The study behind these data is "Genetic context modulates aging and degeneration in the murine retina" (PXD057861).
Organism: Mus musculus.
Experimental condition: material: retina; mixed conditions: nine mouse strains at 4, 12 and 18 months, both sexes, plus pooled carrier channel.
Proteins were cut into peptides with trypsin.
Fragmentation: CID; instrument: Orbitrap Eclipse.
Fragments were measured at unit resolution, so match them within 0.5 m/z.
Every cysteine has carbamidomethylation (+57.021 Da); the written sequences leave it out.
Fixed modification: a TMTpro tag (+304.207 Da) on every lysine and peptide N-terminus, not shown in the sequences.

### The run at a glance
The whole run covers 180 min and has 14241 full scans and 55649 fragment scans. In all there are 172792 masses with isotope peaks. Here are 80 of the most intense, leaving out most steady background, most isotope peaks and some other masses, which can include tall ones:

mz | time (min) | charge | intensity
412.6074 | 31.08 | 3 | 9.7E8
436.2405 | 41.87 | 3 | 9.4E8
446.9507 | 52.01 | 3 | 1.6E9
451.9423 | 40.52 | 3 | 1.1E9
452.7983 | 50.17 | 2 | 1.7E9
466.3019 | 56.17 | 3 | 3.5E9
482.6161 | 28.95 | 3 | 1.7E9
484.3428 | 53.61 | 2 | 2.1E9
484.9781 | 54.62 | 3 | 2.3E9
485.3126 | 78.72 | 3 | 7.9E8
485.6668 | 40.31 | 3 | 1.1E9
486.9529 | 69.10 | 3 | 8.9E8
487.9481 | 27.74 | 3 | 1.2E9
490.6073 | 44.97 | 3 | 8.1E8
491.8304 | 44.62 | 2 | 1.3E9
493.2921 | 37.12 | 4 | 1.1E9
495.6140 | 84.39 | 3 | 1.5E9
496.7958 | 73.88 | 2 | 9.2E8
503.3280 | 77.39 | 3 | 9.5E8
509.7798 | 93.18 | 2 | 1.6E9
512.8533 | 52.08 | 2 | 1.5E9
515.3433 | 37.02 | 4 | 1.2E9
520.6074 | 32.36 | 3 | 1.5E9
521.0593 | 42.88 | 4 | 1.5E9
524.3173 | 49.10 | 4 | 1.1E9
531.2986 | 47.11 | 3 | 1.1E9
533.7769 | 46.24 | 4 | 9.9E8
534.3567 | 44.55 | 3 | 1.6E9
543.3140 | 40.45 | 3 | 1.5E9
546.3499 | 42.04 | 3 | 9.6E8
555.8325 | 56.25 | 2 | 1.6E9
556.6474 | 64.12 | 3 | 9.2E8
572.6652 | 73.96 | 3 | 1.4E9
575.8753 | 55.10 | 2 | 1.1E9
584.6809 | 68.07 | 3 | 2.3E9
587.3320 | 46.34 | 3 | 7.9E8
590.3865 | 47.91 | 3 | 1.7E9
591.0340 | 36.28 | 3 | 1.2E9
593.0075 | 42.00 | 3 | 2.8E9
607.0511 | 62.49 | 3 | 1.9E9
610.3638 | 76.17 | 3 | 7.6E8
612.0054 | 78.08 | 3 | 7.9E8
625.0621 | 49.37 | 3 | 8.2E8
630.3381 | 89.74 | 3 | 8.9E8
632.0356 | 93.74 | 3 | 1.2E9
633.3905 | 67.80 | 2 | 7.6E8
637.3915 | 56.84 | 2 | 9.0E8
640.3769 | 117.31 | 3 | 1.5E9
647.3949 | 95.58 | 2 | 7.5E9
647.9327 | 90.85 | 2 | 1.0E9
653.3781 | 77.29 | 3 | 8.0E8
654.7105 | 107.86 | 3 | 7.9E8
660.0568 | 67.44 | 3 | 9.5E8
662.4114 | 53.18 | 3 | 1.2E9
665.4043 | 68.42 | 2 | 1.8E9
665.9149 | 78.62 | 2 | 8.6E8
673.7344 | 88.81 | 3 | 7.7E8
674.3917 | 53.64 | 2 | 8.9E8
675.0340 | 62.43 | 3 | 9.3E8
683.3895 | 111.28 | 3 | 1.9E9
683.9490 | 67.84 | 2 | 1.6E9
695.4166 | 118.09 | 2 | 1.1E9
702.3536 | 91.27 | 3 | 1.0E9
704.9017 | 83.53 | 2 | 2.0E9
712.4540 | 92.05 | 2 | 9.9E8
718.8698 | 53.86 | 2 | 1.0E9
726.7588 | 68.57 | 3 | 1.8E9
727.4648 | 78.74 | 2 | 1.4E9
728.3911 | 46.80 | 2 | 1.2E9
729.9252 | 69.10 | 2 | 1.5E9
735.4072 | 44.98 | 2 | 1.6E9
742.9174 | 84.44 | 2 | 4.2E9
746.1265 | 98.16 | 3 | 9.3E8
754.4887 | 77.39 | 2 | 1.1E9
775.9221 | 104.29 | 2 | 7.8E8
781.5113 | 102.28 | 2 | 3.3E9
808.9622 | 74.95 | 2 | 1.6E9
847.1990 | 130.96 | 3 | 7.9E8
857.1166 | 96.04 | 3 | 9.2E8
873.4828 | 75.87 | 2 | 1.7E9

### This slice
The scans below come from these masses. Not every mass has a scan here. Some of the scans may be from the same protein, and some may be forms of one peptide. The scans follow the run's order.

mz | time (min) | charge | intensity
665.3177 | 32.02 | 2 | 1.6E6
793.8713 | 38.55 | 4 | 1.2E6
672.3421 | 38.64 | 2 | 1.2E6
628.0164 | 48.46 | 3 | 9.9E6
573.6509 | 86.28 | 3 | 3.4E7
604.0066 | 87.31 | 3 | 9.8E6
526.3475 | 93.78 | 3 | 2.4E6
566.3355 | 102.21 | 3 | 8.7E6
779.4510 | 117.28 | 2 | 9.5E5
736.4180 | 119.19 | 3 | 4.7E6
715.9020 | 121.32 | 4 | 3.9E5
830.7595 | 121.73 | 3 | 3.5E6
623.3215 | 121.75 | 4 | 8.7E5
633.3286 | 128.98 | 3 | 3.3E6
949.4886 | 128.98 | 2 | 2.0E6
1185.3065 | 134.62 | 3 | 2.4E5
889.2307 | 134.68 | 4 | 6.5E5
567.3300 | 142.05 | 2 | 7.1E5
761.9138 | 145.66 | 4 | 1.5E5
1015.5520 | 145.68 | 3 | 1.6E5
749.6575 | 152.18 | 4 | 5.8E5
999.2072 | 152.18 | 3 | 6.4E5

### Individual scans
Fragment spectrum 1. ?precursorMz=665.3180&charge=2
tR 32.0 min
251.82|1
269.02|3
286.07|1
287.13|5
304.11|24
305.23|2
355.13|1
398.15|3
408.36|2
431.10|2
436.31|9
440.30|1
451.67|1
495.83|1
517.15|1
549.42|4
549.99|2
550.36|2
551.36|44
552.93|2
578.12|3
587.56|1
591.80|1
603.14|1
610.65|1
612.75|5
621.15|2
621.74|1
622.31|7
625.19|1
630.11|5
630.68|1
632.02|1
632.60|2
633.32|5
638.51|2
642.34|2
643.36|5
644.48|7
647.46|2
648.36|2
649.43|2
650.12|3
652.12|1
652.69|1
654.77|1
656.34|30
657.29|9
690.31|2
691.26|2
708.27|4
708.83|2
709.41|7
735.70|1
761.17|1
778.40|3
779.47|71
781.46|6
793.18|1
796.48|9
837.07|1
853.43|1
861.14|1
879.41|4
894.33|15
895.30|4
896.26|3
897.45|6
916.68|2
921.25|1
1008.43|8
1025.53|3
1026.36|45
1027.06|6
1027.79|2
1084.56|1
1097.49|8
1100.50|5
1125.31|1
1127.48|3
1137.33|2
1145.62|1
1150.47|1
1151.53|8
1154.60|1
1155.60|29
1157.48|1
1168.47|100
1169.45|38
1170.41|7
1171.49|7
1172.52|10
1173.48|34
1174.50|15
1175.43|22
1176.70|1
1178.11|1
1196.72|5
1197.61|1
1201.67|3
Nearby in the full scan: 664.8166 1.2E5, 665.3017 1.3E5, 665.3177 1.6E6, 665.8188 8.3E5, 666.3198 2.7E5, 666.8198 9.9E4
Marked peaks: 304.11 is y2; 708.27 is y6; 779.47 is y7; 894.33 is y8; 436.31 is b1; 551.36 is b2; 622.31 is b3; 709.41 is b4; 796.48 is b5; 897.45 is b6; 1026.36 is b7; 1155.60 is b8; 287.13 is y2-NH3; 778.40 is b5-H2O; 879.41 is b6-H2O; 1008.43 is b7-H2O; 656.34 is p-H2O(2+); 895.30 is y8 M+1
Peptide candidates: {"MDASSTEER": "99%"}
Protein: Secretagogin (Scgn, Q91WD9)

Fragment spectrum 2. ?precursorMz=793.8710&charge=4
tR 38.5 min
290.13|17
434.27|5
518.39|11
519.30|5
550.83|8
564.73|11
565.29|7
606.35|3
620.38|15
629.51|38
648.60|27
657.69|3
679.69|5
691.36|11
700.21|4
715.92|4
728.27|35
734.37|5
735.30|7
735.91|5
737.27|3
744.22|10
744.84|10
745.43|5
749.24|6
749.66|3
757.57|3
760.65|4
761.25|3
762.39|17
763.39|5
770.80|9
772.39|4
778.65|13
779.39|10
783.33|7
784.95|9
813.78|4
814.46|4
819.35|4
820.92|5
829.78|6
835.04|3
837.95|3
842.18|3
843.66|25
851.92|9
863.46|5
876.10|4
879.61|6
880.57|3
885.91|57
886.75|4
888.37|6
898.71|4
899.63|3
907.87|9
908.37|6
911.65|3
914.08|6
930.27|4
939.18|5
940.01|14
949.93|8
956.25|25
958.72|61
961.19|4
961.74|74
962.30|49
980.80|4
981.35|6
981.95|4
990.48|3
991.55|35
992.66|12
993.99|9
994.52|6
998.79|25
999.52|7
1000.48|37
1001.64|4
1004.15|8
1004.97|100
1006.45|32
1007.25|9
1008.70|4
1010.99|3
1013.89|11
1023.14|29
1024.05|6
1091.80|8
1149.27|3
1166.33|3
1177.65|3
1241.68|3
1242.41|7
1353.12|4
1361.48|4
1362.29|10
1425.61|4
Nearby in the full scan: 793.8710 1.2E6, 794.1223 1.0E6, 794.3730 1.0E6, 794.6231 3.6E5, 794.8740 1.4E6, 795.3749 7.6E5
Marked peaks: 290.13 is y2; 518.39 is y4; 734.37 is y6; 863.46 is y7; 648.60 is y8(2+); 843.66 is y12(2+); 907.87 is y13(2+); 958.72 is y14(2+); 1023.14 is y15(2+); 728.27 is y16(3+); 1177.65 is y18(2+); 1241.68 is y20(2+); 851.92 is y21(3+); 434.27 is b1; 620.38 is b3; 691.36 is b4; 762.39 is b5; 819.35 is b6; 991.55 is b8; 564.73 is b9(2+); 629.51 is b10(2+); 744.22 is b12(2+); 770.80 is b17(3+); 885.91 is b20(3+); 961.74 is b22(3+); 1000.48 is b23(3+); 519.30 is y4 M+1; 763.39 is b5 M+1; 992.66 is b8 M+1
Peptide candidates: {"EGEAAGGDHETESTSDKETDIDDR": "99%"}
Protein: Phosphatidate cytidylyltransferase 1 (Cds1, P98191)

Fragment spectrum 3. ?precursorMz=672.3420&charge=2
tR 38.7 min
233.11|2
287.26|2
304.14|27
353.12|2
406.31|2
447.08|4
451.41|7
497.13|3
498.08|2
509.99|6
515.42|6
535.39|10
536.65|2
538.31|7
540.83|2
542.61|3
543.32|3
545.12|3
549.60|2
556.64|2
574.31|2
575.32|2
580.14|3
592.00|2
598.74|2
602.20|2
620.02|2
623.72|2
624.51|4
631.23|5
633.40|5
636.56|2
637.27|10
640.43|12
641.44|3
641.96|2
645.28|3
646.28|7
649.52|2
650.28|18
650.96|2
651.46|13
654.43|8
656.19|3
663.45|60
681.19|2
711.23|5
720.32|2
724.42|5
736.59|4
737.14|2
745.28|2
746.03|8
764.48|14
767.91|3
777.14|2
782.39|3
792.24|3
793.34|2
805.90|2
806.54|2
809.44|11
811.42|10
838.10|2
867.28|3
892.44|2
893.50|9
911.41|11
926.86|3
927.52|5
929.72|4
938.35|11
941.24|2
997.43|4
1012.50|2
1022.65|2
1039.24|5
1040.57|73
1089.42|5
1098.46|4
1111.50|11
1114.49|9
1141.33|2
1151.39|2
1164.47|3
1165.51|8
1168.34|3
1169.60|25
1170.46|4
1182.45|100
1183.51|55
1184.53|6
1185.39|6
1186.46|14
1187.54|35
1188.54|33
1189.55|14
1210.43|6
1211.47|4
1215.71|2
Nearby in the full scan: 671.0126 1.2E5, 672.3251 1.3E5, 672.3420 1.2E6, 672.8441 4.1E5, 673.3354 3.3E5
Marked peaks: 304.14 is y2; 809.44 is y6; 938.35 is y7; 406.31 is b1; 535.39 is b2; 764.48 is b4; 911.41 is b5; 1040.57 is b6; 1169.60 is b7; 646.28 is b3-NH3; 893.50 is b5-H2O; 1170.46 is b7 M+1
Peptide candidates: {"TEQTFEER": "99%"}
Protein: Anoctamin-2 (Ano2, Q8CFW1)

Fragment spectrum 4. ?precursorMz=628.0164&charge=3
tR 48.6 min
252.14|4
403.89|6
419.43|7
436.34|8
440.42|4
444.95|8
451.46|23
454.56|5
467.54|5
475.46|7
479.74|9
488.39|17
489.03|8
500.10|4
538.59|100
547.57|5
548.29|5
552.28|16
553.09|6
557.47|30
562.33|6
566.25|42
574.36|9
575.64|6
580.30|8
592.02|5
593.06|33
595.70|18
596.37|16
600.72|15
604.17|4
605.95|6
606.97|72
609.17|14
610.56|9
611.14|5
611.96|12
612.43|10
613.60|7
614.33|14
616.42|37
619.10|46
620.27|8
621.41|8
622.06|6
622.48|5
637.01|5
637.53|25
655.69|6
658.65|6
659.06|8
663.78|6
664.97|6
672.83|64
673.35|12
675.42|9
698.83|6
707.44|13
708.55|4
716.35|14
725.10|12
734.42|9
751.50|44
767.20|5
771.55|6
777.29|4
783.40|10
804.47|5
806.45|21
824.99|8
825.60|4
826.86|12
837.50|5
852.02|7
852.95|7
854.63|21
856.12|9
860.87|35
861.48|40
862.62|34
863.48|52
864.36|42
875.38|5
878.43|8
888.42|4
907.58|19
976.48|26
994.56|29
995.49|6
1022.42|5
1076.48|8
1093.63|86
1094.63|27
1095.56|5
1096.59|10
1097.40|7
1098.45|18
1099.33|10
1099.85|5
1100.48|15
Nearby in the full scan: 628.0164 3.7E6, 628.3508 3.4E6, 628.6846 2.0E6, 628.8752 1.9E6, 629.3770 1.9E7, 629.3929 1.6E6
Marked peaks: 451.46 is y1; 637.53 is y3; 751.50 is y4; 444.95 is y5(2+); 488.39 is y6(2+); 725.10 is y10(2+); 562.33 is b2; 675.42 is b3; 806.45 is b4; 907.58 is b5; 994.56 is b6; 566.25 is b7(2+); 672.83 is b9(2+); 557.47 is b7-H2O(2+); 707.44 is b10-H2O(2+); 538.59 is y2 or y7(2+); 995.49 is b6 M+1
Peptide candidates: {"EQLMTSHNVSK": "99%"}
Protein: Secretagogin (Scgn, Q91WD9)

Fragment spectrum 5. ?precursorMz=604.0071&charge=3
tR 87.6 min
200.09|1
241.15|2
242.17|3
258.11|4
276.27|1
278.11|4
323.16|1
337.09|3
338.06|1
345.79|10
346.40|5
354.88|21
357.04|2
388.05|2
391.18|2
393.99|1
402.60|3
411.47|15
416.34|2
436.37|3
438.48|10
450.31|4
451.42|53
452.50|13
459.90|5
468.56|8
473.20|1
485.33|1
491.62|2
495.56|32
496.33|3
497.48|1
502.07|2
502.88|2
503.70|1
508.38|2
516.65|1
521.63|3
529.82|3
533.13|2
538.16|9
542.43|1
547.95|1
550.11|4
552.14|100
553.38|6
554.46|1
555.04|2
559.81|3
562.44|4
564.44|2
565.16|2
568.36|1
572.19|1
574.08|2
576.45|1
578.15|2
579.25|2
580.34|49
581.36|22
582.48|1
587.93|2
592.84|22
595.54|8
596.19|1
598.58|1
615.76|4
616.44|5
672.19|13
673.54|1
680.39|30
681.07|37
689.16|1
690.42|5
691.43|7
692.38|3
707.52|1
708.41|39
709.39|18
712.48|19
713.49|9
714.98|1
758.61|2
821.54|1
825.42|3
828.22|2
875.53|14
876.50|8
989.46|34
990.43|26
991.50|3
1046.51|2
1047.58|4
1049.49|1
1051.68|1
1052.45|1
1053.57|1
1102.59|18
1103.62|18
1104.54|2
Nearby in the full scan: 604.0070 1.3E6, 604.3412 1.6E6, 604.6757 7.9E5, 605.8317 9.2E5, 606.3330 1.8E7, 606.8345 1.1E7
Marked peaks: 451.42 is y1; 580.34 is y2; 708.41 is y3; 354.88 is y3(2+); 411.47 is y4(2+); 436.37 is b1; 712.48 is b3; 875.53 is b4; 438.48 is b4(2+); 989.46 is b5; 495.56 is b5(2+); 1102.59 is b6; 552.14 is b6(2+); 615.76 is b7(2+); 680.39 is b8(2+); 562.44 is y2-H2O; 690.42 is y3-H2O; 691.43 is y3-NH3; 452.50 is y1 M+1; 692.38 is y3-NH3 M+1; 709.39 is y3 M+1; 713.49 is b3 M+1; 876.50 is b4 M+1; 990.43 is b5 M+1
Peptide candidates: {"MYLYNIQEK": "99%"}
Protein: Anoctamin-2 (Ano2, Q8CFW1)

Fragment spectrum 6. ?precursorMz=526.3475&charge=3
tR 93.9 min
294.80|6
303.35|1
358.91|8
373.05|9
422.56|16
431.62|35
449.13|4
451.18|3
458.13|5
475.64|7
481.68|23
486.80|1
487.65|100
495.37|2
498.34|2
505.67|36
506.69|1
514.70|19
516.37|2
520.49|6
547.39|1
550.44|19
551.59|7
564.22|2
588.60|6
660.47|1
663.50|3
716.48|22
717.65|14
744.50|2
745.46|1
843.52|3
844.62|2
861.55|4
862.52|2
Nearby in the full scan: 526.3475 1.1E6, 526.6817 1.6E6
Marked peaks: 550.44 is y2; 663.50 is y3; 861.55 is y5; 431.62 is y5(2+); 495.37 is y6(2+); 716.48 is b4; 358.91 is b4(2+); 514.70 is b7(2+); 422.56 is y5-H2O(2+); 505.67 is b7-H2O(2+); 551.59 is y2 M+1; 862.52 is y5 M+1
Peptide candidates: {"GILQPTLKV": "99%"}
Protein: Phosphatidate cytidylyltransferase 1 (Cds1, P98191)

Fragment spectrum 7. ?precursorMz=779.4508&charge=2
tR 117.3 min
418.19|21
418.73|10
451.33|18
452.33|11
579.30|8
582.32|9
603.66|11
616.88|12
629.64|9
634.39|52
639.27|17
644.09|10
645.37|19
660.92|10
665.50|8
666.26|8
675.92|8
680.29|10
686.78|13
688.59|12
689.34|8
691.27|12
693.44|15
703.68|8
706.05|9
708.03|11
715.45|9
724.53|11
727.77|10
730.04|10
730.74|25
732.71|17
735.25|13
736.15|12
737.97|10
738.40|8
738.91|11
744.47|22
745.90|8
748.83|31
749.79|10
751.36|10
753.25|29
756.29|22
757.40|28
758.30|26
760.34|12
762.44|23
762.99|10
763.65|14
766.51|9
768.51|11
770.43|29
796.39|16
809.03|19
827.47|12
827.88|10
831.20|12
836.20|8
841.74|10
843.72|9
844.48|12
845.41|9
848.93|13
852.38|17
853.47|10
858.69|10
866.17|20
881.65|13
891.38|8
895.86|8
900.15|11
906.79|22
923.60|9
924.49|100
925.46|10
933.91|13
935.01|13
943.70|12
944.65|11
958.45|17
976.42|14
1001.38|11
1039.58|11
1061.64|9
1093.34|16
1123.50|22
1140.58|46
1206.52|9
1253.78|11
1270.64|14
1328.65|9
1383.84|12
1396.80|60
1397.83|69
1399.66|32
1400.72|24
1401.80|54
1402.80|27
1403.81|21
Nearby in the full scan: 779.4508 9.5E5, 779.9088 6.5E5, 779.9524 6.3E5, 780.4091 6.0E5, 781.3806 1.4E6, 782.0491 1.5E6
Marked peaks: 582.32 is y4; 796.39 is y6; 924.49 is y7; 1039.58 is y8; 1140.58 is y9; 634.39 is b3; 762.44 is b4; 1270.64 is b8; 1383.84 is b9; 744.47 is b4-H2O; 418.19 is b1 or y3-NH3; 1123.50 is y9-NH3 or b7; 770.43 is p-H2O(2+); 925.46 is y7 M+1
Peptide candidates: {"LTDQTLFFLR": "99%"}
Protein: Lysine-specific demethylase 2A (Kdm2a, P59997)

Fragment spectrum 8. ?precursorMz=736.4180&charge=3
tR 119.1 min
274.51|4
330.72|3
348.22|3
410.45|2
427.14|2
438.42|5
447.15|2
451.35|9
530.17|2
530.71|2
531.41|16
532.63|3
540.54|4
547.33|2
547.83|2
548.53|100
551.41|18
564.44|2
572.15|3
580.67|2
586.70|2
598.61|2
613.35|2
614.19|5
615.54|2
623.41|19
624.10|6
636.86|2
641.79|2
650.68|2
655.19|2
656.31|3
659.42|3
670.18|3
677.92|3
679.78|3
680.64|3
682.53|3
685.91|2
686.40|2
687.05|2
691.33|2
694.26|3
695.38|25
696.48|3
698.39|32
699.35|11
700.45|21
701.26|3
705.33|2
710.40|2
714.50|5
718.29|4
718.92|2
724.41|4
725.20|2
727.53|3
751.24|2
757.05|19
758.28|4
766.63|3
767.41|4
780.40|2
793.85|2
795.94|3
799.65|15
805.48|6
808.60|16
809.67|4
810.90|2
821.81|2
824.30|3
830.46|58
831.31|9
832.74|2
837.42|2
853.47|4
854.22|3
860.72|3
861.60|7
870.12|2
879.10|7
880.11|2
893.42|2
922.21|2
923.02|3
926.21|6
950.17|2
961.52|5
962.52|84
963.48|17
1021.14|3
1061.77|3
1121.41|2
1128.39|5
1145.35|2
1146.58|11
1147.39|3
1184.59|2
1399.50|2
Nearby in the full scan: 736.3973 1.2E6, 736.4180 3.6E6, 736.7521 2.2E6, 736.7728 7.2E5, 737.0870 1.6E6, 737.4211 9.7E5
Marked peaks: 451.35 is y1; 548.53 is y2; 695.38 is y3; 808.60 is y4; 1061.77 is y7; 623.41 is y9(2+); 799.65 is b4; 962.52 is b5; 1146.58 is b7; 700.45 is b10(2+); 757.05 is b11(2+); 830.46 is b12(2+); 531.41 is y7(2+) or y2-NH3; 696.48 is y3 M+1; 809.67 is y4 M+1; 963.48 is b5 M+1; 1147.39 is b7 M+1
Peptide candidates: {"SFPYYPSPGVLFPK": "99%"}
Protein: Heterochromatin protein 1-binding protein 3 (Hp1bp3, Q3TEA8)

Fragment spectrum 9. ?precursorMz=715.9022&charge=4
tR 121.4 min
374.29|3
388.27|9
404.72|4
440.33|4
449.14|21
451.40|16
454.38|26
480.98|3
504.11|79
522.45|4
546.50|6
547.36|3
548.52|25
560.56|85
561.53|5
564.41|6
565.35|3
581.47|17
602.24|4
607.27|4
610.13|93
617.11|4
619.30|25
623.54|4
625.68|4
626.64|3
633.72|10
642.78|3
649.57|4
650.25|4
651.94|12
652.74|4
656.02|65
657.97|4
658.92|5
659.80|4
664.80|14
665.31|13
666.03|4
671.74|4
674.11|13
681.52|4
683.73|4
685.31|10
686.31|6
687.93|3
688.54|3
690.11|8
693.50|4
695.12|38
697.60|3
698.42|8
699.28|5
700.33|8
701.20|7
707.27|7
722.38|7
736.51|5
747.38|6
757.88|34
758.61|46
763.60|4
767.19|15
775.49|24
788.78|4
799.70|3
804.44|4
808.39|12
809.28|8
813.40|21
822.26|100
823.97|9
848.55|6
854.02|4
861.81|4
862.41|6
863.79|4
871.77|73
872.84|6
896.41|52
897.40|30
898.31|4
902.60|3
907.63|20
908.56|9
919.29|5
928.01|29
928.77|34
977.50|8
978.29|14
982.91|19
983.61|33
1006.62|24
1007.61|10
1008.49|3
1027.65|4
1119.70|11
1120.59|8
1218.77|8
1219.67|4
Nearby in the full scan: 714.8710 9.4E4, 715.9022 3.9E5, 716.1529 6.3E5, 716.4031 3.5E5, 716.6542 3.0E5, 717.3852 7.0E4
Marked peaks: 685.31 is y5; 896.41 is y7; 757.88 is y10(2+); 822.26 is y11(2+); 548.52 is y11(3+); 871.77 is y12(2+); 581.47 is y12(3+); 928.01 is y13(2+); 619.30 is y13(3+); 546.50 is b2; 693.50 is b3; 808.39 is b4; 907.63 is b5; 1006.62 is b6; 1119.70 is b7; 560.56 is b7(2+); 1218.77 is b8; 610.13 is b8(2+); 674.11 is b9(2+); 767.19 is b11(2+); 664.80 is y8(2+) or b9-H2O(2+); 809.28 is b4 M+1; 897.40 is y7 M+1; 908.56 is b5 M+1; 1007.61 is b6 M+1; 1120.59 is b7 M+1; 1219.67 is b8 M+1
Peptide candidates: {"QLFDVVIVQADKPNFFTDR": "99%"}
Protein: 5'-nucleotidase domain containing 2 (Nt5dc2, A0A2I3BR81)

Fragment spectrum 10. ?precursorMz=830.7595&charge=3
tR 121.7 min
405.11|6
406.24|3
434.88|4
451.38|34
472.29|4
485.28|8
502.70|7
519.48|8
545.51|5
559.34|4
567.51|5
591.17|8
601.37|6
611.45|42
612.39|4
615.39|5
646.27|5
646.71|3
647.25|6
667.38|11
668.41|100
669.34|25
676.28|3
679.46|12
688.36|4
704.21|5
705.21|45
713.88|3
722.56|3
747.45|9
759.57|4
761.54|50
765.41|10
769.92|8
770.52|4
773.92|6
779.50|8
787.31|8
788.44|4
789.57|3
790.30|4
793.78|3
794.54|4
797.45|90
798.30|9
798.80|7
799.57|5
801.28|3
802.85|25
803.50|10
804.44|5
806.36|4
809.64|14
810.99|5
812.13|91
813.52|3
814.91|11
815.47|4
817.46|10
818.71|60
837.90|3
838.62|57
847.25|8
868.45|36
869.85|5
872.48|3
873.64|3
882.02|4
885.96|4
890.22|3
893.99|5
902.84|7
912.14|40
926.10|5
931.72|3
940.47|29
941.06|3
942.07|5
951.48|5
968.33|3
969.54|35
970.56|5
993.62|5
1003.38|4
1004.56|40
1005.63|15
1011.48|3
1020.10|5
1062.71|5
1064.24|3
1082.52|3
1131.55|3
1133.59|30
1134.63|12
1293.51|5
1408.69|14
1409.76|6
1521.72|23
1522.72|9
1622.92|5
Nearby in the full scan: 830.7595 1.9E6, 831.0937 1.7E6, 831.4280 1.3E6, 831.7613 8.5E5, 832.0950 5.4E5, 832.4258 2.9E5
Marked peaks: 451.38 is y1; 611.45 is y2; 668.41 is y3; 797.45 is y4; 868.45 is y5; 969.54 is y6; 485.28 is y6(2+); 1082.52 is y7; 679.46 is y9(2+); 519.48 is b2; 818.71 is b4; 1004.56 is b5; 1133.59 is b6; 1408.69 is b8; 705.21 is b8(2+); 1521.72 is b9; 761.54 is b9(2+); 1622.92 is b10; 812.13 is b10(2+); 912.14 is b12(2+); 940.47 is b13(2+); 779.50 is y4-H2O; 951.48 is y6-H2O; 802.85 is b10-H2O(2+); 838.62 is b11-H2O(2+); 612.39 is y2 M+1; 669.34 is y3 M+1; 798.30 is y4 M+1; 970.56 is y6 M+1; 1005.63 is b5 M+1; 1134.63 is b6 M+1; 1409.76 is b8 M+1; 1522.72 is b9 M+1
Peptide candidates: {"TLWLWECDITAEGCK": "99%"}
Protein: Ribonuclease inhibitor (Rnh1, Q91VI7)

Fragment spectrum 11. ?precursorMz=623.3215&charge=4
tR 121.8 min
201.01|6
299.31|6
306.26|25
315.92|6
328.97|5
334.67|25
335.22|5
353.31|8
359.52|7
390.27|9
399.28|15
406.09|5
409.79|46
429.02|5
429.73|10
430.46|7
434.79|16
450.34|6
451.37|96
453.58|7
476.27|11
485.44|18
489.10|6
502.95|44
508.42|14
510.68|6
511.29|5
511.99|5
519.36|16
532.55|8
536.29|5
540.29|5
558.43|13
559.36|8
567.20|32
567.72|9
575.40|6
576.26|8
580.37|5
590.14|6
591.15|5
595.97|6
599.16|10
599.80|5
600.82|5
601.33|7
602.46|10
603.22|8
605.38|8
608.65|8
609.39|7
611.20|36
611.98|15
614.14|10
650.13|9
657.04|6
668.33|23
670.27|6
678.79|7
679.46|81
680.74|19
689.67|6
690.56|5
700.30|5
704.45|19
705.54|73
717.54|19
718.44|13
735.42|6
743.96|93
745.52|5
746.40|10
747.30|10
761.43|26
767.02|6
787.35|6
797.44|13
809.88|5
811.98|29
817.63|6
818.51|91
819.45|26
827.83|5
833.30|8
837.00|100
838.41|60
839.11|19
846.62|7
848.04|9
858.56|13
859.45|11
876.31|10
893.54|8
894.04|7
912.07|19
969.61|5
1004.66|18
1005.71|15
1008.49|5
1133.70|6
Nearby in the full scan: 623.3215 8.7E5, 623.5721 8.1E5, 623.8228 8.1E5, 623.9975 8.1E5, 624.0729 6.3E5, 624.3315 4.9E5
The same neutral mass as scan 10, in a different charge state and at about the same time. The peaks in common include scan 10's b12(2+), y1, y2, y3, y4, y6, y6(2+) and y9(2+).
Marked peaks: 451.37 is y1; 611.20 is y2; 306.26 is y2(2+); 668.33 is y3; 334.67 is y3(2+); 797.44 is y4; 399.28 is y4(2+); 434.79 is y5(2+); 969.61 is y6; 485.44 is y6(2+); 679.46 is y9(2+); 743.96 is y10(2+); 837.00 is y11(2+); 893.54 is y12(2+); 519.36 is b2; 705.54 is b3; 818.51 is b4; 409.79 is b4(2+); 1004.66 is b5; 502.95 is b5(2+); 1133.70 is b6; 761.43 is b9(2+); 811.98 is b10(2+); 912.07 is b12(2+); 838.41 is b11-H2O(2+); 819.45 is b4 M+1
Peptide candidates: {"TLWLWECDITAEGCK": "99%"}
Protein: Ribonuclease inhibitor (Rnh1, Q91VI7)

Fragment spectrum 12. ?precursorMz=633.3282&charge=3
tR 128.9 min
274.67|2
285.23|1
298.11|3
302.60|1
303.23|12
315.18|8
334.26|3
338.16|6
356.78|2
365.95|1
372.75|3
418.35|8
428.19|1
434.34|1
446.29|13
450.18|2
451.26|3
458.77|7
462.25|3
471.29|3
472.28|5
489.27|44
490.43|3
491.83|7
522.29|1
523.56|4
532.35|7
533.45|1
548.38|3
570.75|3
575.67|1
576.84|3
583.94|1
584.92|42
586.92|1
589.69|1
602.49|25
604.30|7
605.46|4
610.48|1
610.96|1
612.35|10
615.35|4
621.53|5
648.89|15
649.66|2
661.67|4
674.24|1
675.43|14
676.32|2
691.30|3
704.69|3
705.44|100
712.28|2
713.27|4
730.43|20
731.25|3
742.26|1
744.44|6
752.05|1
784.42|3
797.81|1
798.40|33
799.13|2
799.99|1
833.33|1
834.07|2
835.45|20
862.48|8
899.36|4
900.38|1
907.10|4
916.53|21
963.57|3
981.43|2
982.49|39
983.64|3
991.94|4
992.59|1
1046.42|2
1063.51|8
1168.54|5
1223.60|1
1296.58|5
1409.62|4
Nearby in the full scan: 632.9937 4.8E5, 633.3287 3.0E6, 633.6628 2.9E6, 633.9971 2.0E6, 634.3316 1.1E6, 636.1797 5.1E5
Marked peaks: 303.23 is y2; 489.27 is y3; 602.49 is y4; 730.43 is y5; 916.53 is y6; 458.77 is y6(2+); 1063.51 is y7; 532.35 is y7(2+); 1223.60 is y8; 612.35 is y8(2+); 418.35 is b1; 604.30 is b3; 675.43 is b4; 835.45 is b5; 982.49 is b6; 491.83 is b6(2+); 1168.54 is b7; 584.92 is b7(2+); 1296.58 is b8; 648.89 is b8(2+); 1409.62 is b9; 705.44 is b9(2+); 798.40 is b10(2+); 862.48 is b11(2+); 471.29 is y3-H2O; 472.28 is y3-NH3; 490.43 is y3 M+1; 676.32 is b4 M+1; 731.25 is y5 M+1; 983.64 is b6 M+1
Peptide candidates: {"LDAACFWQIWQR": "99%"}
Protein: Secretagogin (Scgn, Q91WD9)

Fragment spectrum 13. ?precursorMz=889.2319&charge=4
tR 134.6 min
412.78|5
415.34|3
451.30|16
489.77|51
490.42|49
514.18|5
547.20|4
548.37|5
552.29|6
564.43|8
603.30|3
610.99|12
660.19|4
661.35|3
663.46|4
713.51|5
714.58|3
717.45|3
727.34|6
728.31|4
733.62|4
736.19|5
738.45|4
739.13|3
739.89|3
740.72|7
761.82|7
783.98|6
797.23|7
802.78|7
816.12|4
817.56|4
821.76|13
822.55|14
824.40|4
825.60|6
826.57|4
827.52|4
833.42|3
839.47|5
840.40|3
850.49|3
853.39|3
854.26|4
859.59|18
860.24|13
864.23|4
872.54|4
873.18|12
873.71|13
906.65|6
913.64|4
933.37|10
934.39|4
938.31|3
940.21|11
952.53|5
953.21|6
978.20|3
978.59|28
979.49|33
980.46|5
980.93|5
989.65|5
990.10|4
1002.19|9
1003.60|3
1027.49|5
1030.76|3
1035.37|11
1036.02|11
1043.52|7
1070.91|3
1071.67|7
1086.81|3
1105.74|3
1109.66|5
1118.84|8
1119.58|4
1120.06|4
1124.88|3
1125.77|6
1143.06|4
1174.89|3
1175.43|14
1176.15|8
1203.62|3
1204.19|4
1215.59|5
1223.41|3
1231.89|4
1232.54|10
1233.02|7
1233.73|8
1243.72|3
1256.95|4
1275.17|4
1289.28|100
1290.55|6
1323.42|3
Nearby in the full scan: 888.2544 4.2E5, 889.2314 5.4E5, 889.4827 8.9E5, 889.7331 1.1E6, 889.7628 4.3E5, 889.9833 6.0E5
Marked peaks: 451.30 is y1; 564.43 is y2; 978.59 is y6; 489.77 is y6(2+); 717.45 is b4; 913.64 is b6; 1125.77 is b8; 1175.43 is b18(2+); 1232.54 is b20(2+)
Peptide candidates: {"QVQGPVLVEDTCLCFNALGGLPGPYIK": "90%"}
Protein: Inosine triphosphate pyrophosphatase (Itpa, Q9D892)

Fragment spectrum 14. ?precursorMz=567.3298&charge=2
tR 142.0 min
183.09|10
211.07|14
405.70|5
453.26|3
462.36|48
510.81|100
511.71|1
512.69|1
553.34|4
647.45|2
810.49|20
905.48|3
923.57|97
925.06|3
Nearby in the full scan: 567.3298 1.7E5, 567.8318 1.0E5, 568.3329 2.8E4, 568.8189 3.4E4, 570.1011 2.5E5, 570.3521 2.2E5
Marked peaks: 905.48 is b6; 211.07 is y2-H2O
Peptide candidates: {"FGDIAPLP": "45%", "none of these": "55%"}
Protein: Cytochrome P450 2D11 (Cyp2d11, P24457), if the peptide is right

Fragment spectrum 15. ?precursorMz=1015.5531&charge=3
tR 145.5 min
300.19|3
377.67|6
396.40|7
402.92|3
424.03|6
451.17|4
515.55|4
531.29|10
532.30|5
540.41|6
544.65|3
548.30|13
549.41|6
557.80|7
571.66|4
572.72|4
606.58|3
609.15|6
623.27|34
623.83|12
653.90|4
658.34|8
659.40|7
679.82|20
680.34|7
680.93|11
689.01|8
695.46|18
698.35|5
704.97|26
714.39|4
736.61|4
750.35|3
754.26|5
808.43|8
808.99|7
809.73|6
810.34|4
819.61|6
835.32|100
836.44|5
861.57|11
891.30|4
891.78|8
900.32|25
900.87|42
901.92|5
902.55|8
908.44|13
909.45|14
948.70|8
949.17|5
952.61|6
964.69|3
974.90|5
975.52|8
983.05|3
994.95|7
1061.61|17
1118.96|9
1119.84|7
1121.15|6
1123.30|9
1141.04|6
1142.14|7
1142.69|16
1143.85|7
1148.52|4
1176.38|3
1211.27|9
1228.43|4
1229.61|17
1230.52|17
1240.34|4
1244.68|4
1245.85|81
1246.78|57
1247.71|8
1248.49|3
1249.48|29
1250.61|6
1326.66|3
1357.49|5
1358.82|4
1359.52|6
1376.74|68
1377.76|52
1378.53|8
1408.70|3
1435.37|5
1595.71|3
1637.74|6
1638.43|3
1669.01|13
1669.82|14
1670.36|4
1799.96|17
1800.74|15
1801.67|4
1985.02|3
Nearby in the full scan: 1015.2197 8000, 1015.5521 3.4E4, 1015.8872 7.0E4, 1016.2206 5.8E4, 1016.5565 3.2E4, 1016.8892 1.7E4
Against scan 8, the neutral mass is about 837.41 Da heavier. The peaks in common include that scan's y2, y3, y4, y7 and y9(2+). Shifted by that mass, divided by the ion's charge: that scan's b5 to 1799.96 (b13 here), b10(2+) to 1118.96 (b18(2+) here), b12(2+) to 1249.48 (b20(2+) here).
Marked peaks: 548.30 is y2; 695.46 is y3; 808.43 is y4; 964.69 is y6; 1061.61 is y7; 1245.85 is y9; 623.27 is y9(2+); 1408.70 is y10; 704.97 is y10(2+); 1669.01 is y12; 835.32 is y12(2+); 908.44 is y13(2+); 1142.69 is b8; 1229.61 is b9; 1376.74 is b10; 689.01 is b10(2+); 1799.96 is b13; 900.87 is b13(2+); 949.17 is b14(2+); 1118.96 is b18(2+); 1249.48 is b20(2+); 1358.82 is b10-H2O; 531.29 is y2-NH3 or y7(2+); 549.41 is y2 M+1; 1143.85 is b8 M+1; 1246.78 is y9 M+1; 1377.76 is b10 M+1; 1669.82 is y12 M+1
Peptide candidates: {"GFSGTFQLSFPYYPSPGVLFPK": "99%"}
Protein: Heterochromatin protein 1-binding protein 3 (Hp1bp3, Q3TEA8)

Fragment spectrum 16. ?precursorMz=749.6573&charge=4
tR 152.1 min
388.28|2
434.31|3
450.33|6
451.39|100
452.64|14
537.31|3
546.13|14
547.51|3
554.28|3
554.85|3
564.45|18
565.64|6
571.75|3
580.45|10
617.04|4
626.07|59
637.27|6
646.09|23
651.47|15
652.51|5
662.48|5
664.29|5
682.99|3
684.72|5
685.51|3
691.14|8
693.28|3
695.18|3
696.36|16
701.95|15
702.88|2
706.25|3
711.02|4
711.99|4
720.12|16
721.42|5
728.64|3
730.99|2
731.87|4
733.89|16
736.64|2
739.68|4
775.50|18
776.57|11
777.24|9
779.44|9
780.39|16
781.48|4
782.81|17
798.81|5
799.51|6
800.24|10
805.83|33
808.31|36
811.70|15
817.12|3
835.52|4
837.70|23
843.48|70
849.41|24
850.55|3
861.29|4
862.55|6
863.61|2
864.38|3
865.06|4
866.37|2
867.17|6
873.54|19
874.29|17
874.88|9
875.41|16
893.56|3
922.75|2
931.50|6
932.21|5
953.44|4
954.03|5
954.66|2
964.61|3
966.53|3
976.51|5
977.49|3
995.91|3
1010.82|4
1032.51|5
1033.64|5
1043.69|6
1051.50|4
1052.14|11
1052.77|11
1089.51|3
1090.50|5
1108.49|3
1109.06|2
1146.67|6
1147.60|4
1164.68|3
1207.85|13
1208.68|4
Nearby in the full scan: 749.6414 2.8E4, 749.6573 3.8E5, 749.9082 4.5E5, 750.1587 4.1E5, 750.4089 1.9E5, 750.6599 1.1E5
Marked peaks: 451.39 is y1; 564.45 is y2; 651.47 is y3; 780.39 is y4; 893.56 is y5; 779.44 is y12(2+); 808.31 is y13(2+); 873.54 is y14(2+); 662.48 is b3; 775.50 is b4; 862.55 is b5; 976.51 is b6; 626.07 is b8(2+); 720.12 is b10(2+); 874.88 is b14(2+); 1052.14 is b17(2+); 1207.85 is b20-H2O(2+); 565.64 is y2 M+1; 652.51 is y3 M+1; 776.57 is b4 M+1; 781.48 is y4 M+1; 863.61 is b5 M+1; 977.49 is b6 M+1
Peptide candidates: {"ELDLSNNCMGGPGVLQLLESLK": "99%"}
Protein: Ribonuclease inhibitor (Rnh1, Q91VI7)

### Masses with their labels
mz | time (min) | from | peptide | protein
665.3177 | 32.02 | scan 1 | MDASSTEER | Scgn
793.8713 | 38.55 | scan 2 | EGEAAGGDHETESTSDKETDIDDR | Cds1
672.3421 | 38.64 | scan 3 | TEQTFEER | Ano2
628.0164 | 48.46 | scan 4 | EQLMTSHNVSK | Scgn
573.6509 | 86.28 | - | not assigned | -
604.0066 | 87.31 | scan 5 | MYLYNIQEK | Ano2
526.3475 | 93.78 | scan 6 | GILQPTLKV | Cds1
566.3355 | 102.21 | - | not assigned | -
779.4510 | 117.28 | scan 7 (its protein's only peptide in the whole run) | LTDQTLFFLR | Kdm2a (rests on one peptide)
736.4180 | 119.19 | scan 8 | SFPYYPSPGVLFPK | Hp1bp3
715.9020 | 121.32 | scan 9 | QLFDVVIVQADKPNFFTDR | Nt5dc2
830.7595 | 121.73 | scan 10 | TLWLWECDITAEGCK | Rnh1
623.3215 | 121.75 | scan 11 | TLWLWECDITAEGCK | Rnh1
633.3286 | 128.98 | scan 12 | LDAACFWQIWQR | Scgn
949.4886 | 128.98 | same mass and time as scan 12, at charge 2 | LDAACFWQIWQR | Scgn
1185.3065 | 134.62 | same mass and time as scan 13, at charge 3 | QVQGPVLVEDTCLCFNALGGLPGPYIK | Itpa
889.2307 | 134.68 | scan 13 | QVQGPVLVEDTCLCFNALGGLPGPYIK | Itpa
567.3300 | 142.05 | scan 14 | FGDIAPLP (only a guess) | Cyp2d11, if the peptide is right
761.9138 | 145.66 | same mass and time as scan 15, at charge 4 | GFSGTFQLSFPYYPSPGVLFPK | Hp1bp3
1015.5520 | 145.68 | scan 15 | GFSGTFQLSFPYYPSPGVLFPK | Hp1bp3
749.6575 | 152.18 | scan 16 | ELDLSNNCMGGPGVLQLLESLK | Rnh1
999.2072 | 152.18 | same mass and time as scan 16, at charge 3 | ELDLSNNCMGGPGVLQLLESLK | Rnh1

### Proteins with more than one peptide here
- Scans 1, 4 and 12: 3 peptides of Secretagogin (Scgn, Q91WD9). These scans cover residues 12-23, 64-74 and 190-198 of its 276 residues.
- Scans 2 and 6: 2 peptides of Phosphatidate cytidylyltransferase 1 (Cds1, P98191). These scans cover residues 23-46 and 453-461 of its 461 residues.
- Scans 3 and 5: 2 peptides of Anoctamin-2 (Ano2, Q8CFW1). These scans cover residues 260-268 and 613-620 of its 1002 residues.
- Scans 8 and 15: 2 peptides of Heterochromatin protein 1-binding protein 3 (Hp1bp3, Q3TEA8). These scans cover residues 404-425 of its 554 residues.
- Scans 10, 11 and 16: 2 peptides of Ribonuclease inhibitor (Rnh1, Q91VI7). These scans cover residues 255-269 and 397-418 of its 456 residues.